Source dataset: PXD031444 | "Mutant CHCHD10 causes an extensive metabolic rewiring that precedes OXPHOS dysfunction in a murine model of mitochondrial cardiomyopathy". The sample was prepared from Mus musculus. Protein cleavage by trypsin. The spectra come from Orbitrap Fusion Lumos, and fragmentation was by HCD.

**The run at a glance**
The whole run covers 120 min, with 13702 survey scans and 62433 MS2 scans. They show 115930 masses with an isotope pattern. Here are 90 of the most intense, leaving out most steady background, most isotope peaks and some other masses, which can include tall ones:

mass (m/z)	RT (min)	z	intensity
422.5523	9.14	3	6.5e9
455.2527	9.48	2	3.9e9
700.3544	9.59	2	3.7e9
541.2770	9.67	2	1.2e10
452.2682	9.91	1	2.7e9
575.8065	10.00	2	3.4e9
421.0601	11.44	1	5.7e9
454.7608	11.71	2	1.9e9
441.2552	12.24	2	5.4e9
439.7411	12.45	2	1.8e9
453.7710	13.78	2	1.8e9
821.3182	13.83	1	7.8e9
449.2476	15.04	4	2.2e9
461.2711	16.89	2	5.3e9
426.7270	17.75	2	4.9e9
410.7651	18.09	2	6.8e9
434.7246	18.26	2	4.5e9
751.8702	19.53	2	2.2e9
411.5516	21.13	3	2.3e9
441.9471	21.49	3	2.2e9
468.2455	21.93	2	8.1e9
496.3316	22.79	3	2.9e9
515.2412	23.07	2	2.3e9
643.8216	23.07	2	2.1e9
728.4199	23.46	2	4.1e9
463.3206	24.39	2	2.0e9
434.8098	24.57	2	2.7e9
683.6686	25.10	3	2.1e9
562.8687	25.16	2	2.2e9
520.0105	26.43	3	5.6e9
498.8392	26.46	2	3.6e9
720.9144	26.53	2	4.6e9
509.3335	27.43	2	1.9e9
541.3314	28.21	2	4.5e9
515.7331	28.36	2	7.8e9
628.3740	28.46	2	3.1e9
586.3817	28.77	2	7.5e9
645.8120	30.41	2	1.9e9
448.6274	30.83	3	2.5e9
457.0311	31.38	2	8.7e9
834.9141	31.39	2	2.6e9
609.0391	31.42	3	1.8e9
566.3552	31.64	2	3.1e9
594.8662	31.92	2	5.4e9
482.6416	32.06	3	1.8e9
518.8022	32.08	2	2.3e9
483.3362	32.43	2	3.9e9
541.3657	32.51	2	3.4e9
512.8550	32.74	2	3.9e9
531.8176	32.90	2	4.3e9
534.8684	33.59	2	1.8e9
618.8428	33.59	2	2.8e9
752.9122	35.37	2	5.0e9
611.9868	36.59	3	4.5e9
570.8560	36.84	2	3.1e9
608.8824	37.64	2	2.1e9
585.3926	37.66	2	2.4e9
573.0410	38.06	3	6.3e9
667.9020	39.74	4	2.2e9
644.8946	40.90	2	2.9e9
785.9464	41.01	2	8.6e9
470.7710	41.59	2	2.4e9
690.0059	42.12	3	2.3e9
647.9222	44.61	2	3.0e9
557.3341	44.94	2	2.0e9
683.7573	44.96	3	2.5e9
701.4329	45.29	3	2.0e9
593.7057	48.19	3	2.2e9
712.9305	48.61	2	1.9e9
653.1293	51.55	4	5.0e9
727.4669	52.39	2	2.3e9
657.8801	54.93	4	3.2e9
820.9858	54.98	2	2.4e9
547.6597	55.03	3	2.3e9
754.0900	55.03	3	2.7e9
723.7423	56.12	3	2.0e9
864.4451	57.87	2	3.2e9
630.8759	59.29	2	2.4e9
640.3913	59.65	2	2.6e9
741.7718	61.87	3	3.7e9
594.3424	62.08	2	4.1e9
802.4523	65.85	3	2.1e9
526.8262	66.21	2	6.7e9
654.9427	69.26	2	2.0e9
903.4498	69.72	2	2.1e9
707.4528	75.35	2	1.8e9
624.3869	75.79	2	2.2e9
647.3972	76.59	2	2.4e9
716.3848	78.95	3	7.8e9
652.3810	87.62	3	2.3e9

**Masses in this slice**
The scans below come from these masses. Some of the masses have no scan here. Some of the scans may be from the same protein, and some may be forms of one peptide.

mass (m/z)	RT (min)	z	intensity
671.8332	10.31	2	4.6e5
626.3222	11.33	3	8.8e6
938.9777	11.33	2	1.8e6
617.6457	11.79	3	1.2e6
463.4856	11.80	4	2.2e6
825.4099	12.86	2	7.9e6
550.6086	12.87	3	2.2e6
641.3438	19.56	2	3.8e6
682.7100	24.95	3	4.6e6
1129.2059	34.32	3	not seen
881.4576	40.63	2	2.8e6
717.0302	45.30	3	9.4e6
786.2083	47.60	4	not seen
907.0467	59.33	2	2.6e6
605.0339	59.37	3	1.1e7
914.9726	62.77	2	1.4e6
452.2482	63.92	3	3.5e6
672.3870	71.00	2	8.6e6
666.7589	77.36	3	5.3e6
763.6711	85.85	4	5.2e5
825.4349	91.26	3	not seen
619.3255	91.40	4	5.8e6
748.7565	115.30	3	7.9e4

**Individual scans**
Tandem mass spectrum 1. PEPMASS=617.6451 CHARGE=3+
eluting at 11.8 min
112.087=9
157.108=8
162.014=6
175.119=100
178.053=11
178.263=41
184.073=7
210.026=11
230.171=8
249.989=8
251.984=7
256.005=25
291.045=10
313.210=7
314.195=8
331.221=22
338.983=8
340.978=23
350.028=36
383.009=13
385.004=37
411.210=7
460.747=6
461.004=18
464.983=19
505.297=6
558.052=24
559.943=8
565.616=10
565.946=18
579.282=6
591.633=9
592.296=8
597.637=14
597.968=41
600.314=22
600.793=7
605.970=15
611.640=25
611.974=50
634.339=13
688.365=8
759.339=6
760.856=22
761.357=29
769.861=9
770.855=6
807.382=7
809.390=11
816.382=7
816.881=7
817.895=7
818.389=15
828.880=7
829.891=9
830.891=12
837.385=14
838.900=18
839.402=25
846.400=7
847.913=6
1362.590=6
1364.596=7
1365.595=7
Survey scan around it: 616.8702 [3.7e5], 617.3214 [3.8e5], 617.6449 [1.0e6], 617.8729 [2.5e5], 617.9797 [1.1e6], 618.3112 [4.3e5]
Ion assignments: {"175.119": "y1 +R", "331.221": "y2 +R", "505.297": "b2 +[+304.2071]-AE", "634.339": "b3 +E", "760.856": "b10^2", "838.900": "b11^2 +R", "157.108": "y1-H2O", "313.210": "y2-H2O", "314.195": "y2-NH3", "611.640": "precursor-H2O^3", "611.974": "precursor-NH3^3", "112.087": "immonium R-NH3", "761.357": "b10^2 isotope", "839.402": "b11^2 isotope"}
Sequences that fit:
- [+304.2071]-AEEERVEEEDRR	90%

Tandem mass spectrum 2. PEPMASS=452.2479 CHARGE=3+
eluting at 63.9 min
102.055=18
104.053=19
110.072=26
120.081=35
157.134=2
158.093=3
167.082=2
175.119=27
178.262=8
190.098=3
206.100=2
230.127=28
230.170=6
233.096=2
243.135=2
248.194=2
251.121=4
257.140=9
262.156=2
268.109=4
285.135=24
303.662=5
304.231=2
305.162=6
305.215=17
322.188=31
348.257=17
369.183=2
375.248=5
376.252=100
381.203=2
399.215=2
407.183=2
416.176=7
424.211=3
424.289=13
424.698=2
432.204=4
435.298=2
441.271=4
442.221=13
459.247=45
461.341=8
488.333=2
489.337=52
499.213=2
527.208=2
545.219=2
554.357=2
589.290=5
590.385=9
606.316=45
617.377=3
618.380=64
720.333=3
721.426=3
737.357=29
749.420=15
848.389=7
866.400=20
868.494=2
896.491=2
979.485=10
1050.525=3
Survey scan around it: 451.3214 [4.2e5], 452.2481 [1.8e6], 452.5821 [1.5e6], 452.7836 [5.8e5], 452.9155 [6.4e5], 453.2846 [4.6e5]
Ion assignments: {"175.119": "y1 +R", "322.188": "y2 +F", "459.247": "y3 +H", "230.127": "y3^2", "606.316": "y4 +F", "303.662": "y4^2", "737.357": "y5 +M", "369.183": "y5^2", "866.400": "y6 +E", "979.485": "y7 +I", "376.252": "b1 +[+304.2071]-A", "489.337": "b2 +I", "618.380": "b3 +E", "749.420": "b4 +M", "896.491": "b5 +F", "158.093": "y1-NH3", "305.162": "y2-NH3", "442.221": "y3-NH3", "589.290": "y4-NH3", "720.333": "y5-NH3", "848.389": "y6-H2O", "424.698": "y6-H2O^2", "348.257": "a1", "461.341": "a2", "590.385": "a3", "721.426": "a4", "868.494": "a5", "243.135": "internal IE", "257.140": "internal FH-CO", "285.135": "internal FH", "416.176": "internal MFH", "432.204": "internal FHF", "545.219": "internal EMFH", "102.055": "immonium E", "104.053": "immonium M", "110.072": "immonium H", "120.081": "immonium F", "305.215": "intact tag"}
Sequences that fit:
- [+304.2071]-AIEMFHFR	99%

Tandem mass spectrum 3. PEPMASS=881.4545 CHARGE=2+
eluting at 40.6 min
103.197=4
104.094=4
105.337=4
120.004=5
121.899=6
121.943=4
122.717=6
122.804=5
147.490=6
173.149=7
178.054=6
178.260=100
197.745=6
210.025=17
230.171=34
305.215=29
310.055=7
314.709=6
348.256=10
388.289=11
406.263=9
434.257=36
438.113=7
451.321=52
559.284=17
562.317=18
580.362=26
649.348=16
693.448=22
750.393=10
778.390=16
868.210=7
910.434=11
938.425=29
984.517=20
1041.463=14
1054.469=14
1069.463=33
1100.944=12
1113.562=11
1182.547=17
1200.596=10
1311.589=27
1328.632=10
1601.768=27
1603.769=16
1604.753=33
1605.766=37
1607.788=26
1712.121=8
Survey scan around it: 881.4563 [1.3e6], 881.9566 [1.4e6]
Ion assignments: {"451.321": "y1 +K[+304.2071]", "580.362": "y2 +E", "693.448": "y3 +L", "984.517": "y5 +C[+57.0215]M", "1113.562": "y6 +E", "1200.596": "y7 +S", "434.257": "b1 +[+304.2071]-E", "562.317": "b2 +Q", "649.348": "b3 +S", "778.390": "b4 +E", "938.425": "b5 +C[+57.0215]", "1069.463": "b6 +M", "1182.547": "b7 +L", "1311.589": "b8 +E", "406.263": "a1", "750.393": "a4", "1041.463": "a6", "305.215": "intact tag"}
Sequences that fit:
- [+304.2071]-EQSEC[+57.0215]MLEK[+304.2071]	99%

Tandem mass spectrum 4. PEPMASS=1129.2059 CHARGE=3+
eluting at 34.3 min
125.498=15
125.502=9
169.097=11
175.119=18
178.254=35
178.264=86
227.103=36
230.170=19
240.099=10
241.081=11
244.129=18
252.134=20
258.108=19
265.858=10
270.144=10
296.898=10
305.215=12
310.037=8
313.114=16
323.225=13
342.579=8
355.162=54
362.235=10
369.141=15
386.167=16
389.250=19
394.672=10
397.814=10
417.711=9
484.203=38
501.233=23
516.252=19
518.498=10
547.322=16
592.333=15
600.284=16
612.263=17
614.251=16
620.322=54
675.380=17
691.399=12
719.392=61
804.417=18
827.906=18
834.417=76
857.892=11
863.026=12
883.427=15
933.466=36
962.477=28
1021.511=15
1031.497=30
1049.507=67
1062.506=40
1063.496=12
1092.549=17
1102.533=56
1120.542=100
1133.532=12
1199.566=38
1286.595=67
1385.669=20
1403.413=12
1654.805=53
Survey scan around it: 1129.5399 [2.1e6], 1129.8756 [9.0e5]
Ion assignments: {"175.119": "y1 +R", "389.250": "y3 +TI", "547.322": "y5 +AS", "675.380": "y6 +Q", "804.417": "y7 +E", "933.466": "y8 +E", "1062.506": "y9 +E", "1199.566": "y10 +H", "600.284": "y10^2", "1286.595": "y11 +S", "1385.669": "y12 +V", "1654.805": "y15 +PAT", "827.906": "y15^2", "1133.532": "y20^2", "362.235": "b1 +[+304.2071]-G", "620.322": "b3 +EE", "719.392": "b4 +V", "834.417": "b5 +D", "962.477": "b6 +Q", "1049.507": "b7 +S", "1120.542": "b8 +A", "883.427": "y16-NH3^2", "1031.497": "b7-H2O", "1102.533": "b8-H2O", "691.399": "a4", "1021.511": "a7", "1092.549": "a8", "169.097": "internal AP", "227.103": "internal PE", "240.099": "internal EQ-H2O", "252.134": "internal PAT-H2O", "258.108": "internal EQ", "270.144": "internal PAT", "355.162": "internal PEQ", "386.167": "internal QEQ", "484.203": "internal PEQE", "612.263": "internal PEQEQ", "305.215": "intact tag"}
Sequences that fit:
- [+304.2071]-GEEVDQSAPEQEQPATVSHEEEQASTIR	99%

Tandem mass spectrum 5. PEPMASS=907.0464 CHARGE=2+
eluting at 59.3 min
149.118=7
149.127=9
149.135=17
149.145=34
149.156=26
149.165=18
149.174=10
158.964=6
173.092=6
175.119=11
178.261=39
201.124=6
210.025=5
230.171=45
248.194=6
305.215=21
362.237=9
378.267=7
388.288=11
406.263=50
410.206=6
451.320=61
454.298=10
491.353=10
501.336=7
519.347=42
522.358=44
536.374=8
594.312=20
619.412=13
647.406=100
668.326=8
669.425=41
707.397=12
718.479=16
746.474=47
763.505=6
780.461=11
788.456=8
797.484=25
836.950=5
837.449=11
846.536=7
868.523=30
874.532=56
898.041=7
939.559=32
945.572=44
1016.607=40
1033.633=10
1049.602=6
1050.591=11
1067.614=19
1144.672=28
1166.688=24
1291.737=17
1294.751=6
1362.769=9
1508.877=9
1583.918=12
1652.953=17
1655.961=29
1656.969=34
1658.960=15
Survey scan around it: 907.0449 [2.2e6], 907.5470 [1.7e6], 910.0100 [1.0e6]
Ion assignments: {"451.320": "y1 +K[+304.2071]", "522.358": "y2 +A", "669.425": "y3 +F", "797.484": "y4 +Q", "868.523": "y5 +A", "939.559": "y6 +A", "1067.614": "y7 +Q", "1166.688": "y8 +V", "1294.751": "y9 +Q", "406.263": "b1 +[+304.2071]-T", "519.347": "b2 +L", "647.406": "b3 +Q", "746.474": "b4 +V", "874.532": "b5 +Q", "945.572": "b6 +A", "1016.607": "b7 +A", "1144.672": "b8 +Q", "1291.737": "b9 +F", "1362.769": "b10 +A", "780.461": "y4-NH3", "1050.591": "y7-NH3", "501.336": "b2-H2O", "378.267": "a1", "491.353": "a2", "619.412": "a3", "718.479": "a4", "846.536": "a5", "898.041": "precursor-H2O^2", "305.215": "intact tag"}
Sequences that fit:
- [+304.2071]-TLQVQAAQFAK[+304.2071]	99%

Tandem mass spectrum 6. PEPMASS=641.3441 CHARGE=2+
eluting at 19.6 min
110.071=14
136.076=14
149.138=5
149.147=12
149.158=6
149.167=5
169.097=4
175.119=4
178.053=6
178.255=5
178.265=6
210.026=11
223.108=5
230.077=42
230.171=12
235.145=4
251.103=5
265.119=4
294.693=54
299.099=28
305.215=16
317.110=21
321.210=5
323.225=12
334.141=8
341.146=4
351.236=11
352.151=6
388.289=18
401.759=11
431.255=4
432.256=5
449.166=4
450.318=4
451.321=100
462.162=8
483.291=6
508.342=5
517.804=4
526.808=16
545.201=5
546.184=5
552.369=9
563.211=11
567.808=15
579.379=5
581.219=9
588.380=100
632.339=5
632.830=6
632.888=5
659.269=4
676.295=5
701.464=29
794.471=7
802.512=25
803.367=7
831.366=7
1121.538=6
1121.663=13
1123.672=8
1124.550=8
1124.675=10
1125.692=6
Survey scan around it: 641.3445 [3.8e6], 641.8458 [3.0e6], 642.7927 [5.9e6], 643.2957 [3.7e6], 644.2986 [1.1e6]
Ion assignments: {"451.321": "y1 +K[+304.2071]", "588.380": "y2 +H", "701.464": "y3 +L", "802.512": "y4 +T", "401.759": "y4^2", "483.291": "y5^2 +Y", "526.808": "y6^2 +S", "230.077": "b2 +ND", "317.110": "b3 +S", "581.219": "b5 +YT", "831.366": "b7 +LH", "517.804": "y6-H2O^2", "299.099": "b3-H2O", "462.162": "b4-H2O", "563.211": "b5-H2O", "676.295": "b6-H2O", "803.367": "a7", "632.339": "precursor-H2O^2", "632.830": "precursor-NH3^2", "223.108": "internal SY-CO", "251.103": "internal SY", "265.119": "internal YT", "334.141": "internal SYT-H2O", "352.151": "internal SYT", "110.071": "immonium H", "136.076": "immonium Y", "305.215": "intact tag"}
Sequences that fit:
- NDSYTLHK[+304.2071]	99%

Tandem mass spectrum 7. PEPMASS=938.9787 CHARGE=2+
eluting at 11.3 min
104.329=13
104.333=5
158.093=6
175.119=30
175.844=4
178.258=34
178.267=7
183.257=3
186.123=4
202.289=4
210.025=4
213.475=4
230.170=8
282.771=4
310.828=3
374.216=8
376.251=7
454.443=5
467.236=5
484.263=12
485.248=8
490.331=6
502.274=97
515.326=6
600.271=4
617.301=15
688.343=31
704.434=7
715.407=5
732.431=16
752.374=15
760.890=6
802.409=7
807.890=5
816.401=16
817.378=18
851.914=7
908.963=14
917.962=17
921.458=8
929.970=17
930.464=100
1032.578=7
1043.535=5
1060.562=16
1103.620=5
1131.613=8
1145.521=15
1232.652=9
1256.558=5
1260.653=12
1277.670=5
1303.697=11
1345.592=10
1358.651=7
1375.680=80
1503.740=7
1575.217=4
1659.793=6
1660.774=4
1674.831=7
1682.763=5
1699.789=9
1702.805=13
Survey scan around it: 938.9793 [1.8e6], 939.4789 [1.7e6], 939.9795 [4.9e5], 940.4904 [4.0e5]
Ion assignments: {"175.119": "y1 +R", "374.216": "y3 +QA", "502.274": "y4 +Q", "617.301": "y5 +D", "817.378": "y7 +AE", "1145.521": "y10 +AQE", "1345.592": "y12 +AE", "376.251": "b1 +[+304.2071]-A", "732.431": "b4 +RAE", "1060.562": "b7 +AQE", "1131.613": "b8 +A", "1260.653": "b9 +E", "1375.680": "b10 +D", "688.343": "b10^2", "1503.740": "b11 +Q", "752.374": "b11^2", "816.401": "b12^2 +Q", "851.914": "b13^2 +A", "158.093": "y1-NH3", "484.263": "y4-H2O", "485.248": "y4-NH3", "600.271": "y5-NH3", "1256.558": "y11-H2O", "515.326": "b2-NH3", "715.407": "b4-NH3", "1043.535": "b7-NH3", "1358.651": "b10-NH3", "807.890": "b12-NH3^2", "704.434": "a4", "1032.578": "a7", "1103.620": "a8", "1232.652": "a9", "929.970": "precursor-H2O^2", "930.464": "precursor-NH3^2"}
Sequences that fit:
- [+304.2071]-ARAEAQEAEDQQAR	99%

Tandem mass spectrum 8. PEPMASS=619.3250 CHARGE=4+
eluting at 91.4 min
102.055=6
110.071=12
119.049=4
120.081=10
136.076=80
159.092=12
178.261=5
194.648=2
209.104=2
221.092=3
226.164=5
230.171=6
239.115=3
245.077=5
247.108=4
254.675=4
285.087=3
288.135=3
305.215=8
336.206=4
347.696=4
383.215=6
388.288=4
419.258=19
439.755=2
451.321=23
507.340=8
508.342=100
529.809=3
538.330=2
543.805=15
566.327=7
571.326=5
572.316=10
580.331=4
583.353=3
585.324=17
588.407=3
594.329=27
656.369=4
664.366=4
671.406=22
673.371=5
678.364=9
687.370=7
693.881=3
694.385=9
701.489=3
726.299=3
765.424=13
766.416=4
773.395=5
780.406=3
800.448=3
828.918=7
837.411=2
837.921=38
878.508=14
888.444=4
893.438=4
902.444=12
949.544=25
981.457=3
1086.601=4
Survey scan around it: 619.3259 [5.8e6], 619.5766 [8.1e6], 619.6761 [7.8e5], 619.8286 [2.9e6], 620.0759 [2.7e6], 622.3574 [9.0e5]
Ion assignments: {"451.321": "y1 +K[+304.2071]", "226.164": "y1^2", "508.342": "y2 +G", "254.675": "y2^2", "671.406": "y3 +Y", "336.206": "y3^2", "800.448": "y4 +E", "419.258": "b1 +[+304.2071]-N", "566.327": "b2 +F", "694.385": "b3 +Q", "765.424": "b4 +A", "878.508": "b5 +L", "949.544": "b6 +A", "1086.601": "b7 +H", "543.805": "b7^2", "594.329": "b8^2 +T", "687.370": "b9^2 +W", "780.406": "b10^2 +W", "837.921": "b11^2 +D", "902.444": "b12^2 +E", "585.324": "b8-H2O^2", "678.364": "b9-H2O^2", "828.918": "b11-H2O^2", "893.438": "b12-H2O^2", "538.330": "a2", "209.104": "internal AH", "221.092": "internal YG", "239.115": "internal HT", "245.077": "internal DE", "288.135": "internal TW", "102.055": "immonium E", "110.071": "immonium H", "120.081": "immonium F", "136.076": "immonium Y", "159.092": "immonium W", "305.215": "intact tag"}
Sequences that fit:
- [+304.2071]-NFQALAHTWWDEYGK[+304.2071]	99%

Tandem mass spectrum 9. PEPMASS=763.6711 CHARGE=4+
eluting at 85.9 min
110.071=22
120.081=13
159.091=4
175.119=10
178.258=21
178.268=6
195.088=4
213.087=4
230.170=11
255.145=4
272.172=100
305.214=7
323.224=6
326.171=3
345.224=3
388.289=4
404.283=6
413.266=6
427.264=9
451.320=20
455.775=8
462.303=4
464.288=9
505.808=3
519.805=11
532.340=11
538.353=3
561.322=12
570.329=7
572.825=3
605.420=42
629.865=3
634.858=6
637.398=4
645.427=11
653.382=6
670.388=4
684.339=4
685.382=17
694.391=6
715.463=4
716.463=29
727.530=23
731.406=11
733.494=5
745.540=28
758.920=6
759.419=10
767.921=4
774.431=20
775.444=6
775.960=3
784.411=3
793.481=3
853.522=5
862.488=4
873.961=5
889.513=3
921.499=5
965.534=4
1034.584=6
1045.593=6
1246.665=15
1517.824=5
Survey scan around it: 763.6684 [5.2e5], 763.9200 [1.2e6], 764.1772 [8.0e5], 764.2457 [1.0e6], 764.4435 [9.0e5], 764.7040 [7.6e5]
Ion assignments: {"175.119": "y1 +R", "272.172": "y2 +P", "1045.593": "y6", "653.382": "y8^2 +LF", "1517.824": "y10 +PD", "759.419": "y10^2", "404.283": "b1 +[+304.2071]-V", "532.340": "b2 +Q", "645.427": "b3 +L", "716.463": "b4 +A", "853.522": "b5 +H", "427.264": "b5^2", "455.775": "b6^2 +G", "519.805": "b7^2 +Q", "570.329": "b8^2 +T", "694.391": "b10^2 +FT", "767.921": "b11^2 +F", "873.961": "b13^2 +PD", "255.145": "y2-NH3", "561.322": "b8-H2O^2", "634.858": "b9-H2O^2", "685.382": "b10-H2O^2", "758.920": "b11-H2O^2", "921.499": "b14-H2O^2", "195.088": "internal HG", "213.087": "internal PD", "326.171": "internal PDL", "774.431": "internal PEK[+304.2071]D", "110.071": "immonium H", "120.081": "immonium F", "305.214": "intact tag"}
Sequences that fit:
- [+304.2071]-VQLAHGQTFTFPDLFPEK[+304.2071]DPR	99%

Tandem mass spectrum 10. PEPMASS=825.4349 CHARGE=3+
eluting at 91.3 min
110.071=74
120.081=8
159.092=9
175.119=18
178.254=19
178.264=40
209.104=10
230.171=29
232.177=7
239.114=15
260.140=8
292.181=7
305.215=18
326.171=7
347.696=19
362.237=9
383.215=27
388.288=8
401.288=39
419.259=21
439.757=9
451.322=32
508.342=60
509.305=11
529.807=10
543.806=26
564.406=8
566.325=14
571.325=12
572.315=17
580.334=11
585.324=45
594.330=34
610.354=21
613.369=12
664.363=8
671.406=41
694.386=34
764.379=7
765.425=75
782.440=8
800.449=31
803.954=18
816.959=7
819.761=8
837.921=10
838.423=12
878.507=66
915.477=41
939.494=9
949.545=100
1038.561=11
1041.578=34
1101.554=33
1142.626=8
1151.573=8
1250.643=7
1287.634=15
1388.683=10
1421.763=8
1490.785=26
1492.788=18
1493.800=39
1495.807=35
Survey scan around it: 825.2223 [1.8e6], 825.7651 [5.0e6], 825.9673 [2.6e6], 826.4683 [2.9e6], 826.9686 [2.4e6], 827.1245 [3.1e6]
Same neutral mass as scan 8, in a different charge state and at about the same time. The peaks in common include that scan's b6, b7^2, b8^2, b11^2, y1, y2, y3 and y4.
Ion assignments: {"451.322": "y1 +K[+304.2071]", "508.342": "y2 +G", "671.406": "y3 +Y", "800.449": "y4 +E", "915.477": "y5 +D", "1101.554": "y6 +W", "1287.634": "y7 +W", "1388.683": "y8 +T", "419.259": "b1 +[+304.2071]-N", "566.325": "b2 +F", "694.386": "b3 +Q", "765.425": "b4 +A", "878.507": "b5 +L", "949.545": "b6 +A", "543.806": "b7^2 +H", "594.330": "b8^2 +T", "837.921": "b11^2 +WWD", "782.440": "y4-H2O", "585.324": "b8-H2O^2", "819.761": "precursor-NH3^3", "209.104": "internal AH", "239.114": "internal HT", "110.071": "immonium H", "120.081": "immonium F", "159.092": "immonium W", "305.215": "intact tag", "838.423": "b11^2 isotope"}
Sequences that fit:
- [+304.2071]-NFQALAHTWWDEYGK[+304.2071]	99%

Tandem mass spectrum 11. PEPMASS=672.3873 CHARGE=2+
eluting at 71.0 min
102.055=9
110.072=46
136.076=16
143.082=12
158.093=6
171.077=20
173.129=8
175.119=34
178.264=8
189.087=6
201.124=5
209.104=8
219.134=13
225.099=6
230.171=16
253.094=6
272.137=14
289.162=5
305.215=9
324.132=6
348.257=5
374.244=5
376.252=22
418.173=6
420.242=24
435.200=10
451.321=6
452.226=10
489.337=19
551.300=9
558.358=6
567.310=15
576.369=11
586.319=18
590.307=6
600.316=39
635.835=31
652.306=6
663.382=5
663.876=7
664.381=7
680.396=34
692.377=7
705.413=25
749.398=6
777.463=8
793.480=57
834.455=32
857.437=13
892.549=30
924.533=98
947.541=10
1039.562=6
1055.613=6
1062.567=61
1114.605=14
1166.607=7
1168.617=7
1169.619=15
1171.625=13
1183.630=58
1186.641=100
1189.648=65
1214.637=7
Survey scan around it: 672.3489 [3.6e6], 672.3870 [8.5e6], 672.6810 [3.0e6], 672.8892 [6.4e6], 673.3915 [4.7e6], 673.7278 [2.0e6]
Ion assignments: {"175.119": "y1 +R", "289.162": "y2 +N", "452.226": "y3 +Y", "551.300": "y4 +V", "664.381": "y5 +L", "777.463": "y6 +L", "924.533": "y7 +F", "420.242": "b1 +[+304.2071]-D", "567.310": "b2 +F", "680.396": "b3 +L", "793.480": "b4 +L", "892.549": "b5 +V", "1055.613": "b6 +Y", "158.093": "y1-NH3", "272.137": "y2-NH3", "435.200": "y3-NH3", "663.382": "precursor-H2O^2", "663.876": "precursor-NH3^2", "374.244": "internal FLL", "136.076": "immonium Y", "305.215": "intact tag"}
Sequences that fit:
- [+304.2071]-DFLLVYNR	99%

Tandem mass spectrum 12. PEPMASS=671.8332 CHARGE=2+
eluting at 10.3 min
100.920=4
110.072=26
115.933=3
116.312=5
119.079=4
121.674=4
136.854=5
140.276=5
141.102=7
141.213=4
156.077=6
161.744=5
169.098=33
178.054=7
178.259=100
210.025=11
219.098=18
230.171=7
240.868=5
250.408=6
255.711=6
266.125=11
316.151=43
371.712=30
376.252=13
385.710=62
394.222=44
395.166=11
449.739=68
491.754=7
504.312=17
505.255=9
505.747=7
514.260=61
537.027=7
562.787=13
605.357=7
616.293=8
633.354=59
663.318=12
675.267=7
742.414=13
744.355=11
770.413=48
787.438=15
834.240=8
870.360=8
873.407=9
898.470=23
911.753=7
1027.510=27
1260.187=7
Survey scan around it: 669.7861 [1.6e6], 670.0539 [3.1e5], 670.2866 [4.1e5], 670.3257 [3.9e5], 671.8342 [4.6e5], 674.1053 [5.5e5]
Ion assignments: {"219.098": "y2 +AE", "316.151": "y3 +P", "376.252": "b1 +[+304.2071]-A", "504.312": "b2 +Q", "633.354": "b3 +E", "770.413": "b4 +H", "385.710": "b4^2", "898.470": "b5 +Q", "449.739": "b5^2", "1027.510": "b6 +E", "514.260": "b6^2", "562.787": "b7^2 +P", "505.255": "b6-H2O^2", "505.747": "b6-NH3^2", "605.357": "a3", "742.414": "a4", "663.318": "precursor-NH3^2", "141.102": "internal PA-CO", "169.098": "internal PA", "266.125": "internal HQ", "395.166": "internal QEH", "110.072": "immonium H"}
Sequences that fit:
- [+304.2071]-AQEHQEPAE	99%

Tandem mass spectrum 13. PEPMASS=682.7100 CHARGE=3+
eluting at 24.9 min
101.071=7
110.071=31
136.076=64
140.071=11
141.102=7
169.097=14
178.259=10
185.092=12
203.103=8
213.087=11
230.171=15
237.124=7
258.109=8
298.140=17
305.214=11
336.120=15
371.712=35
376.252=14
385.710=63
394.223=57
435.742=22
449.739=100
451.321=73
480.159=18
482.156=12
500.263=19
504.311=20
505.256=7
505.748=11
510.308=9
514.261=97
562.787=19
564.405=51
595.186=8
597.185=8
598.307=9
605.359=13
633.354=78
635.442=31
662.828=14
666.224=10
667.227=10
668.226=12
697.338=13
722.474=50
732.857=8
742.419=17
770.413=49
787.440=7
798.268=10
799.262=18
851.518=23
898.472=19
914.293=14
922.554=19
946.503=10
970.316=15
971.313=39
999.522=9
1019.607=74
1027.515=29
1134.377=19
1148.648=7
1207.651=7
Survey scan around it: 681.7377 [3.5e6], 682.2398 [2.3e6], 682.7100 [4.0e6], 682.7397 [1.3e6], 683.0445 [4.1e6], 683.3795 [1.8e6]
Compared with scan 12, the neutral mass is about 703.46 Da heavier. Recurring here: that scan's b3, b4, b4^2, b5, b5^2, b6, b6^2 and b7^2. Shifted by that mass: that scan's y2 to 922.554 (y6 here), y3 to 1019.607 (y7 here).
Ion assignments: {"451.321": "y1 +K[+304.2071]", "564.405": "y2 +L", "635.442": "y3 +A", "722.474": "y4 +S", "851.518": "y5 +E", "922.554": "y6 +A", "1019.607": "y7 +P", "510.308": "y7^2", "1148.648": "y8 +E", "376.252": "b1 +[+304.2071]-A", "504.311": "b2 +Q", "633.354": "b3 +E", "770.413": "b4 +H", "385.710": "b4^2", "898.472": "b5 +Q", "449.739": "b5^2", "1027.515": "b6 +E", "514.261": "b6^2", "562.787": "b7^2 +P", "598.307": "b8^2 +A", "662.828": "b9^2 +E", "505.256": "b6-H2O^2", "505.748": "b6-NH3^2", "697.338": "b10-H2O^2", "732.857": "b11-H2O^2", "605.359": "a3", "742.419": "a4", "999.522": "a6", "141.102": "internal PA-CO", "169.097": "internal PA", "258.109": "internal QE", "298.140": "internal EPA", "101.071": "immonium Q", "110.071": "immonium H", "305.214": "intact tag"}
Sequences that fit:
- [+304.2071]-AQEHQEPAESALK[+304.2071]	99%

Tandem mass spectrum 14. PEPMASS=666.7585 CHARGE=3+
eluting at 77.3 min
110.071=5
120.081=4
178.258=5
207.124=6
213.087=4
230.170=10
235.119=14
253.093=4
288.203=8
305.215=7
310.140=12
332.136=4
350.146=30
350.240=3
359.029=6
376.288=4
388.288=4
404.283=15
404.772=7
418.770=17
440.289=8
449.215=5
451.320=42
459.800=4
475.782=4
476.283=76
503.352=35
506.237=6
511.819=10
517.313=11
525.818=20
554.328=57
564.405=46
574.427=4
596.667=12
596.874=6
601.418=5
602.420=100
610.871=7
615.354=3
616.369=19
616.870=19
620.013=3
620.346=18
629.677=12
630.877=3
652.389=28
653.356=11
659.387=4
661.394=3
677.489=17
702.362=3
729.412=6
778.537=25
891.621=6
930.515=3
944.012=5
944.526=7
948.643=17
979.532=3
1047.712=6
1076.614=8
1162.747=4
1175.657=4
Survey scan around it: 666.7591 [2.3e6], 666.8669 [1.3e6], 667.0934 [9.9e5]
Ion assignments: {"451.320": "y1 +K[+304.2071]", "564.405": "y2 +L", "677.489": "y3 +I", "778.537": "y4 +T", "891.621": "y5 +L", "948.643": "y6 +G", "1047.712": "y7 +V", "1162.747": "y8 +D", "404.283": "b1 +[+304.2071]-V", "503.352": "b2 +V", "602.420": "b3 +V", "418.770": "b5^2 +PH", "476.283": "b6^2 +D", "525.818": "b7^2 +V", "554.328": "b8^2 +G", "610.871": "b9^2 +L", "661.394": "b10^2 +T", "652.389": "b10-H2O^2", "376.288": "a1", "574.427": "a3", "207.124": "internal PH-CO", "235.119": "internal PH", "253.093": "internal HD", "350.146": "internal PHD", "449.215": "internal VPHD", "506.237": "internal PHDVG", "110.071": "immonium H", "305.215": "intact tag"}
Sequences that fit:
- [+304.2071]-VVVPHDVGLTILK[+304.2071]	99%

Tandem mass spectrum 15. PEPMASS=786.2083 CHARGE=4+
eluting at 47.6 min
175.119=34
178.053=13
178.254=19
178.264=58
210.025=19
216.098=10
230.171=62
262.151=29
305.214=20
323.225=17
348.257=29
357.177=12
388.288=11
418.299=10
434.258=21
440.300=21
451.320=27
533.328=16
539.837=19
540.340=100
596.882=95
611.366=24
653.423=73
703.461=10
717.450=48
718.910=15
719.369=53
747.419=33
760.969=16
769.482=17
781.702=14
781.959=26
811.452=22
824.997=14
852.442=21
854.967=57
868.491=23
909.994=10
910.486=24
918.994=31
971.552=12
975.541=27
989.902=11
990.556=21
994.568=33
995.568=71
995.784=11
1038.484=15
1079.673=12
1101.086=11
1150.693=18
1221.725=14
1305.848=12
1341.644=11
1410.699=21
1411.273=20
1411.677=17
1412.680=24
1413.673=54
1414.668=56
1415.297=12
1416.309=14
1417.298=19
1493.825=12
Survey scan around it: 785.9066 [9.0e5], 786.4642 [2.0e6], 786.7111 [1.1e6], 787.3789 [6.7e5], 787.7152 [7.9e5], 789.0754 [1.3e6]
Ion assignments: {"175.119": "y1 +R", "1150.693": "y8", "1221.725": "y9 +A", "611.366": "y9^2", "718.910": "y11^2 +SQ", "1493.825": "y12 +G", "747.419": "y12^2", "811.452": "y13^2 +Q", "854.967": "y14^2 +S", "918.994": "y15^2 +Q", "975.541": "y16^2 +L", "440.300": "b3^2 +[+304.2071]-K[+304.2071]AA", "1079.673": "b5 +AE", "540.340": "b5^2", "596.882": "b6^2 +L", "1305.848": "b7 +L", "653.423": "b7^2", "717.450": "b8^2 +Q", "760.969": "b9^2 +S", "824.997": "b10^2 +Q", "989.902": "b21^3", "909.994": "y15-H2O^2", "910.486": "y15-NH3^2", "781.702": "precursor-H2O^4", "781.959": "precursor-NH3^4", "216.098": "internal QS", "305.214": "intact tag"}
Sequences that fit:
- [+304.2071]-K[+304.2071]AAAELLQSQGSQAGGSQTLK[+304.2071]R	99%

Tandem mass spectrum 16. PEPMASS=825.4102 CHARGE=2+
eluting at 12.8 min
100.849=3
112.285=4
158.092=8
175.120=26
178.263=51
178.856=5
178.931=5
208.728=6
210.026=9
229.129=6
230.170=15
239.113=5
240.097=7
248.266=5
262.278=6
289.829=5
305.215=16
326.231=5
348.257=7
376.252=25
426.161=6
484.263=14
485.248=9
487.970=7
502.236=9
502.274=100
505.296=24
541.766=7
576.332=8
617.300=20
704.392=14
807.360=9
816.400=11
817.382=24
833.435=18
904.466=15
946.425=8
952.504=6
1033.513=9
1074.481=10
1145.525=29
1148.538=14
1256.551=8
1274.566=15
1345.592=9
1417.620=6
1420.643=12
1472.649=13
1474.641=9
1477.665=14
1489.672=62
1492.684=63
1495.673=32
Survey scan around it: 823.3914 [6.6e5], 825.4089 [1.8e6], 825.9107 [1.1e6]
Compared with scan 7, the neutral mass is about 227.14 Da lighter. The peaks in common include that scan's b1, y1, y4, y5, y7 and y10. Shifted by that mass: that scan's b4 to 505.296 (b2 here), b7 to 833.435 (b5 here), b8 to 904.466 (b6 here), b9 to 1033.513 (b7 here), b10 to 1148.538 (b8 here).
Ion assignments: {"175.120": "y1 +R", "502.274": "y4 +QQA", "617.300": "y5 +D", "817.382": "y7 +AE", "946.425": "y8 +E", "1074.481": "y9 +Q", "1145.525": "y10 +A", "1274.566": "y11 +E", "376.252": "b1 +[+304.2071]-A", "505.296": "b2 +E", "576.332": "b3 +A", "704.392": "b4 +Q", "833.435": "b5 +E", "904.466": "b6 +A", "1033.513": "b7 +E", "1148.538": "b8 +D", "158.092": "y1-NH3", "229.129": "y2-NH3", "484.263": "y4-H2O", "485.248": "y4-NH3", "1256.551": "y11-H2O", "348.257": "a1", "816.400": "precursor-H2O^2", "305.215": "intact tag"}
Sequences that fit:
- [+304.2071]-AEAQEAEDQQAR	99%

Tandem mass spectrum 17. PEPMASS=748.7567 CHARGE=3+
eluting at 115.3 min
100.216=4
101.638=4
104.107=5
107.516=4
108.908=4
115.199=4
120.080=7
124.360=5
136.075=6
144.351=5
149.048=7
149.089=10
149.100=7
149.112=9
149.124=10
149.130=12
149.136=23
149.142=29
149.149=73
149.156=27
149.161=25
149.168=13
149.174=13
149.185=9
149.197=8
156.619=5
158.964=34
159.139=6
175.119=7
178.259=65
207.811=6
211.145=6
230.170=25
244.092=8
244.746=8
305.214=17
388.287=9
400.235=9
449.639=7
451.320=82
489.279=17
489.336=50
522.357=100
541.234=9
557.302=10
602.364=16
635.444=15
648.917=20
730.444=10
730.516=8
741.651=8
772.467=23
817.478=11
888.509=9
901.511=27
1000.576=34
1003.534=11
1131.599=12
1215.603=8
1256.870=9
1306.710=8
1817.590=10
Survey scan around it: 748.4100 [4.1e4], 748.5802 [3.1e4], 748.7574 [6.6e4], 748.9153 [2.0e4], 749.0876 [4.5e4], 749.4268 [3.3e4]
Ion assignments: {"175.119": "y1 +R", "489.279": "y5", "602.364": "y6 +L", "772.467": "y8 +GL", "901.511": "y9 +E", "1000.576": "y10 +V", "489.336": "b2 +[+304.2071]-LA", "730.444": "b5 +PSG", "817.478": "b6 +S", "888.509": "b7 +A", "1003.534": "b8 +D", "1131.599": "b9 +Q", "305.214": "intact tag"}
Sequences that fit:
- [+304.2071]-LAPSGSADQLVEGLLGGLSR	99%

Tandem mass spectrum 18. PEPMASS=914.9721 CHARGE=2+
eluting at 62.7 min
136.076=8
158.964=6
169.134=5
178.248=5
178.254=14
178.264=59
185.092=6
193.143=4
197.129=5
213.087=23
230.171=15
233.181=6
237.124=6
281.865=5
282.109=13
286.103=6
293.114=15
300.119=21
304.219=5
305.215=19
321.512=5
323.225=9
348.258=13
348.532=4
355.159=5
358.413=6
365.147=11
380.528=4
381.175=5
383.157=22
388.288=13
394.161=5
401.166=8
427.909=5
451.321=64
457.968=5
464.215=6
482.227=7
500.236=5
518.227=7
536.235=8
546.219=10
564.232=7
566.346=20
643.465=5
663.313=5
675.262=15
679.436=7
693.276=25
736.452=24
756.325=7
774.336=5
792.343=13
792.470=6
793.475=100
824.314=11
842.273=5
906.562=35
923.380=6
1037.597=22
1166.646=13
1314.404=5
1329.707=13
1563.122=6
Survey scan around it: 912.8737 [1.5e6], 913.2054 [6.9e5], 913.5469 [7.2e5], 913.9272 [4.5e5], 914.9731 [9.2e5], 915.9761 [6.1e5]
Ion assignments: {"451.321": "y1 +K[+304.2071]", "566.346": "y2 +D", "679.436": "y3 +L", "736.452": "y4 +G", "793.475": "y5 +G", "906.562": "y6 +I", "1037.597": "y7 +M", "1166.646": "y8 +E", "1329.707": "y9 +Y", "197.129": "b2 +VP", "500.236": "b5 +DST", "792.343": "b7 +YE", "923.380": "b8 +M", "381.175": "b4-H2O", "482.227": "b5-H2O", "774.336": "b7-H2O", "169.134": "a2", "185.092": "internal PD-CO", "213.087": "internal PD", "282.109": "internal PDS-H2O", "293.114": "internal YE", "300.119": "internal PDS", "394.161": "internal TYE", "401.166": "internal PDST", "564.232": "internal PDSTY", "693.276": "internal PDSTYE", "136.076": "immonium Y", "305.215": "intact tag"}
Sequences that fit:
- VPDSTYEMIGGLDK[+304.2071]	99%

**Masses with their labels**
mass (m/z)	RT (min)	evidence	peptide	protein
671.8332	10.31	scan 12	[+304.2071]-AQEHQEPAE	Coq3
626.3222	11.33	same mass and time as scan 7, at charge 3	[+304.2071]-ARAEAQEAEDQQAR	Pcsk1n
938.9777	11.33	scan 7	[+304.2071]-ARAEAQEAEDQQAR	Pcsk1n
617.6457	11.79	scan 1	[+304.2071]-AEEERVEEEDRR	Epb41l3
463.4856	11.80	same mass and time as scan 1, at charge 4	[+304.2071]-AEEERVEEEDRR	Epb41l3
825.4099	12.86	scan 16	[+304.2071]-AEAQEAEDQQAR	Pcsk1n
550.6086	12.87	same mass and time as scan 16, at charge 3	[+304.2071]-AEAQEAEDQQAR	Pcsk1n
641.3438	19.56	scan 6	NDSYTLHK[+304.2071]	Psmc5
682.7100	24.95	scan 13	[+304.2071]-AQEHQEPAESALK[+304.2071]	Coq3
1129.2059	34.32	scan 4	[+304.2071]-GEEVDQSAPEQEQPATVSHEEEQASTIR	Epb41l3
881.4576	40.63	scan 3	[+304.2071]-EQSEC[+57.0215]MLEK[+304.2071]	Hspa12b
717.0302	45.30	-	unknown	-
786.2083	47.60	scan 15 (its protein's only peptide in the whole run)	[+304.2071]-K[+304.2071]AAAELLQSQGSQAGGSQTLK[+304.2071]R	Septin6 (rests on one peptide)
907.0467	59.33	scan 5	[+304.2071]-TLQVQAAQFAK[+304.2071]	Bloc1s1
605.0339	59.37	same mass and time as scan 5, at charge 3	[+304.2071]-TLQVQAAQFAK[+304.2071]	Bloc1s1
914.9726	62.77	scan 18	VPDSTYEMIGGLDK[+304.2071]	Psmc5
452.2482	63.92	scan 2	[+304.2071]-AIEMFHFR	Acot11
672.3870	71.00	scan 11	[+304.2071]-DFLLVYNR	Timm10b
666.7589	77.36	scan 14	[+304.2071]-VVVPHDVGLTILK[+304.2071]	Hspa12b
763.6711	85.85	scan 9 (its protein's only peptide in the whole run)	[+304.2071]-VQLAHGQTFTFPDLFPEK[+304.2071]DPR	Mrpl23 (rests on one peptide)
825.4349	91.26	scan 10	[+304.2071]-NFQALAHTWWDEYGK[+304.2071]	Coq3
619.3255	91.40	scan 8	[+304.2071]-NFQALAHTWWDEYGK[+304.2071]	Coq3
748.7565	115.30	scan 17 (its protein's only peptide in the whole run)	[+304.2071]-LAPSGSADQLVEGLLGGLSR	Pigv (rests on one peptide)

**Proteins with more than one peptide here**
- Scans 1 and 4: 2 peptides of Band 4.1-like protein 3 (Epb41l3, Q9WV92). These scans cover residues 500-511 and 750-777 of its 929 residues.
- Scans 3 and 14: 2 peptides of Heat shock 70 kDa protein 12B (Hspa12b, Q9CZJ2). These scans cover residues 190-198 and 510-522 of its 685 residues.
- Scans 6 and 18: 2 peptides of 26S proteasome regulatory subunit 8 (Psmc5, P62196). These scans cover residues 118-125 and 143-156 of its 406 residues.
- Scans 7 and 16: 2 peptides of ProSAAS (Pcsk1n, Q9QXV0). These scans cover residues 91-104 of its 258 residues.
- Scans 8, 10, 12 and 13: 3 peptides of Ubiquinone biosynthesis O-methyltransferase, mitochondrial (Coq3, Q8BMS4). These scans cover residues 100-114 and 336-348 of its 370 residues.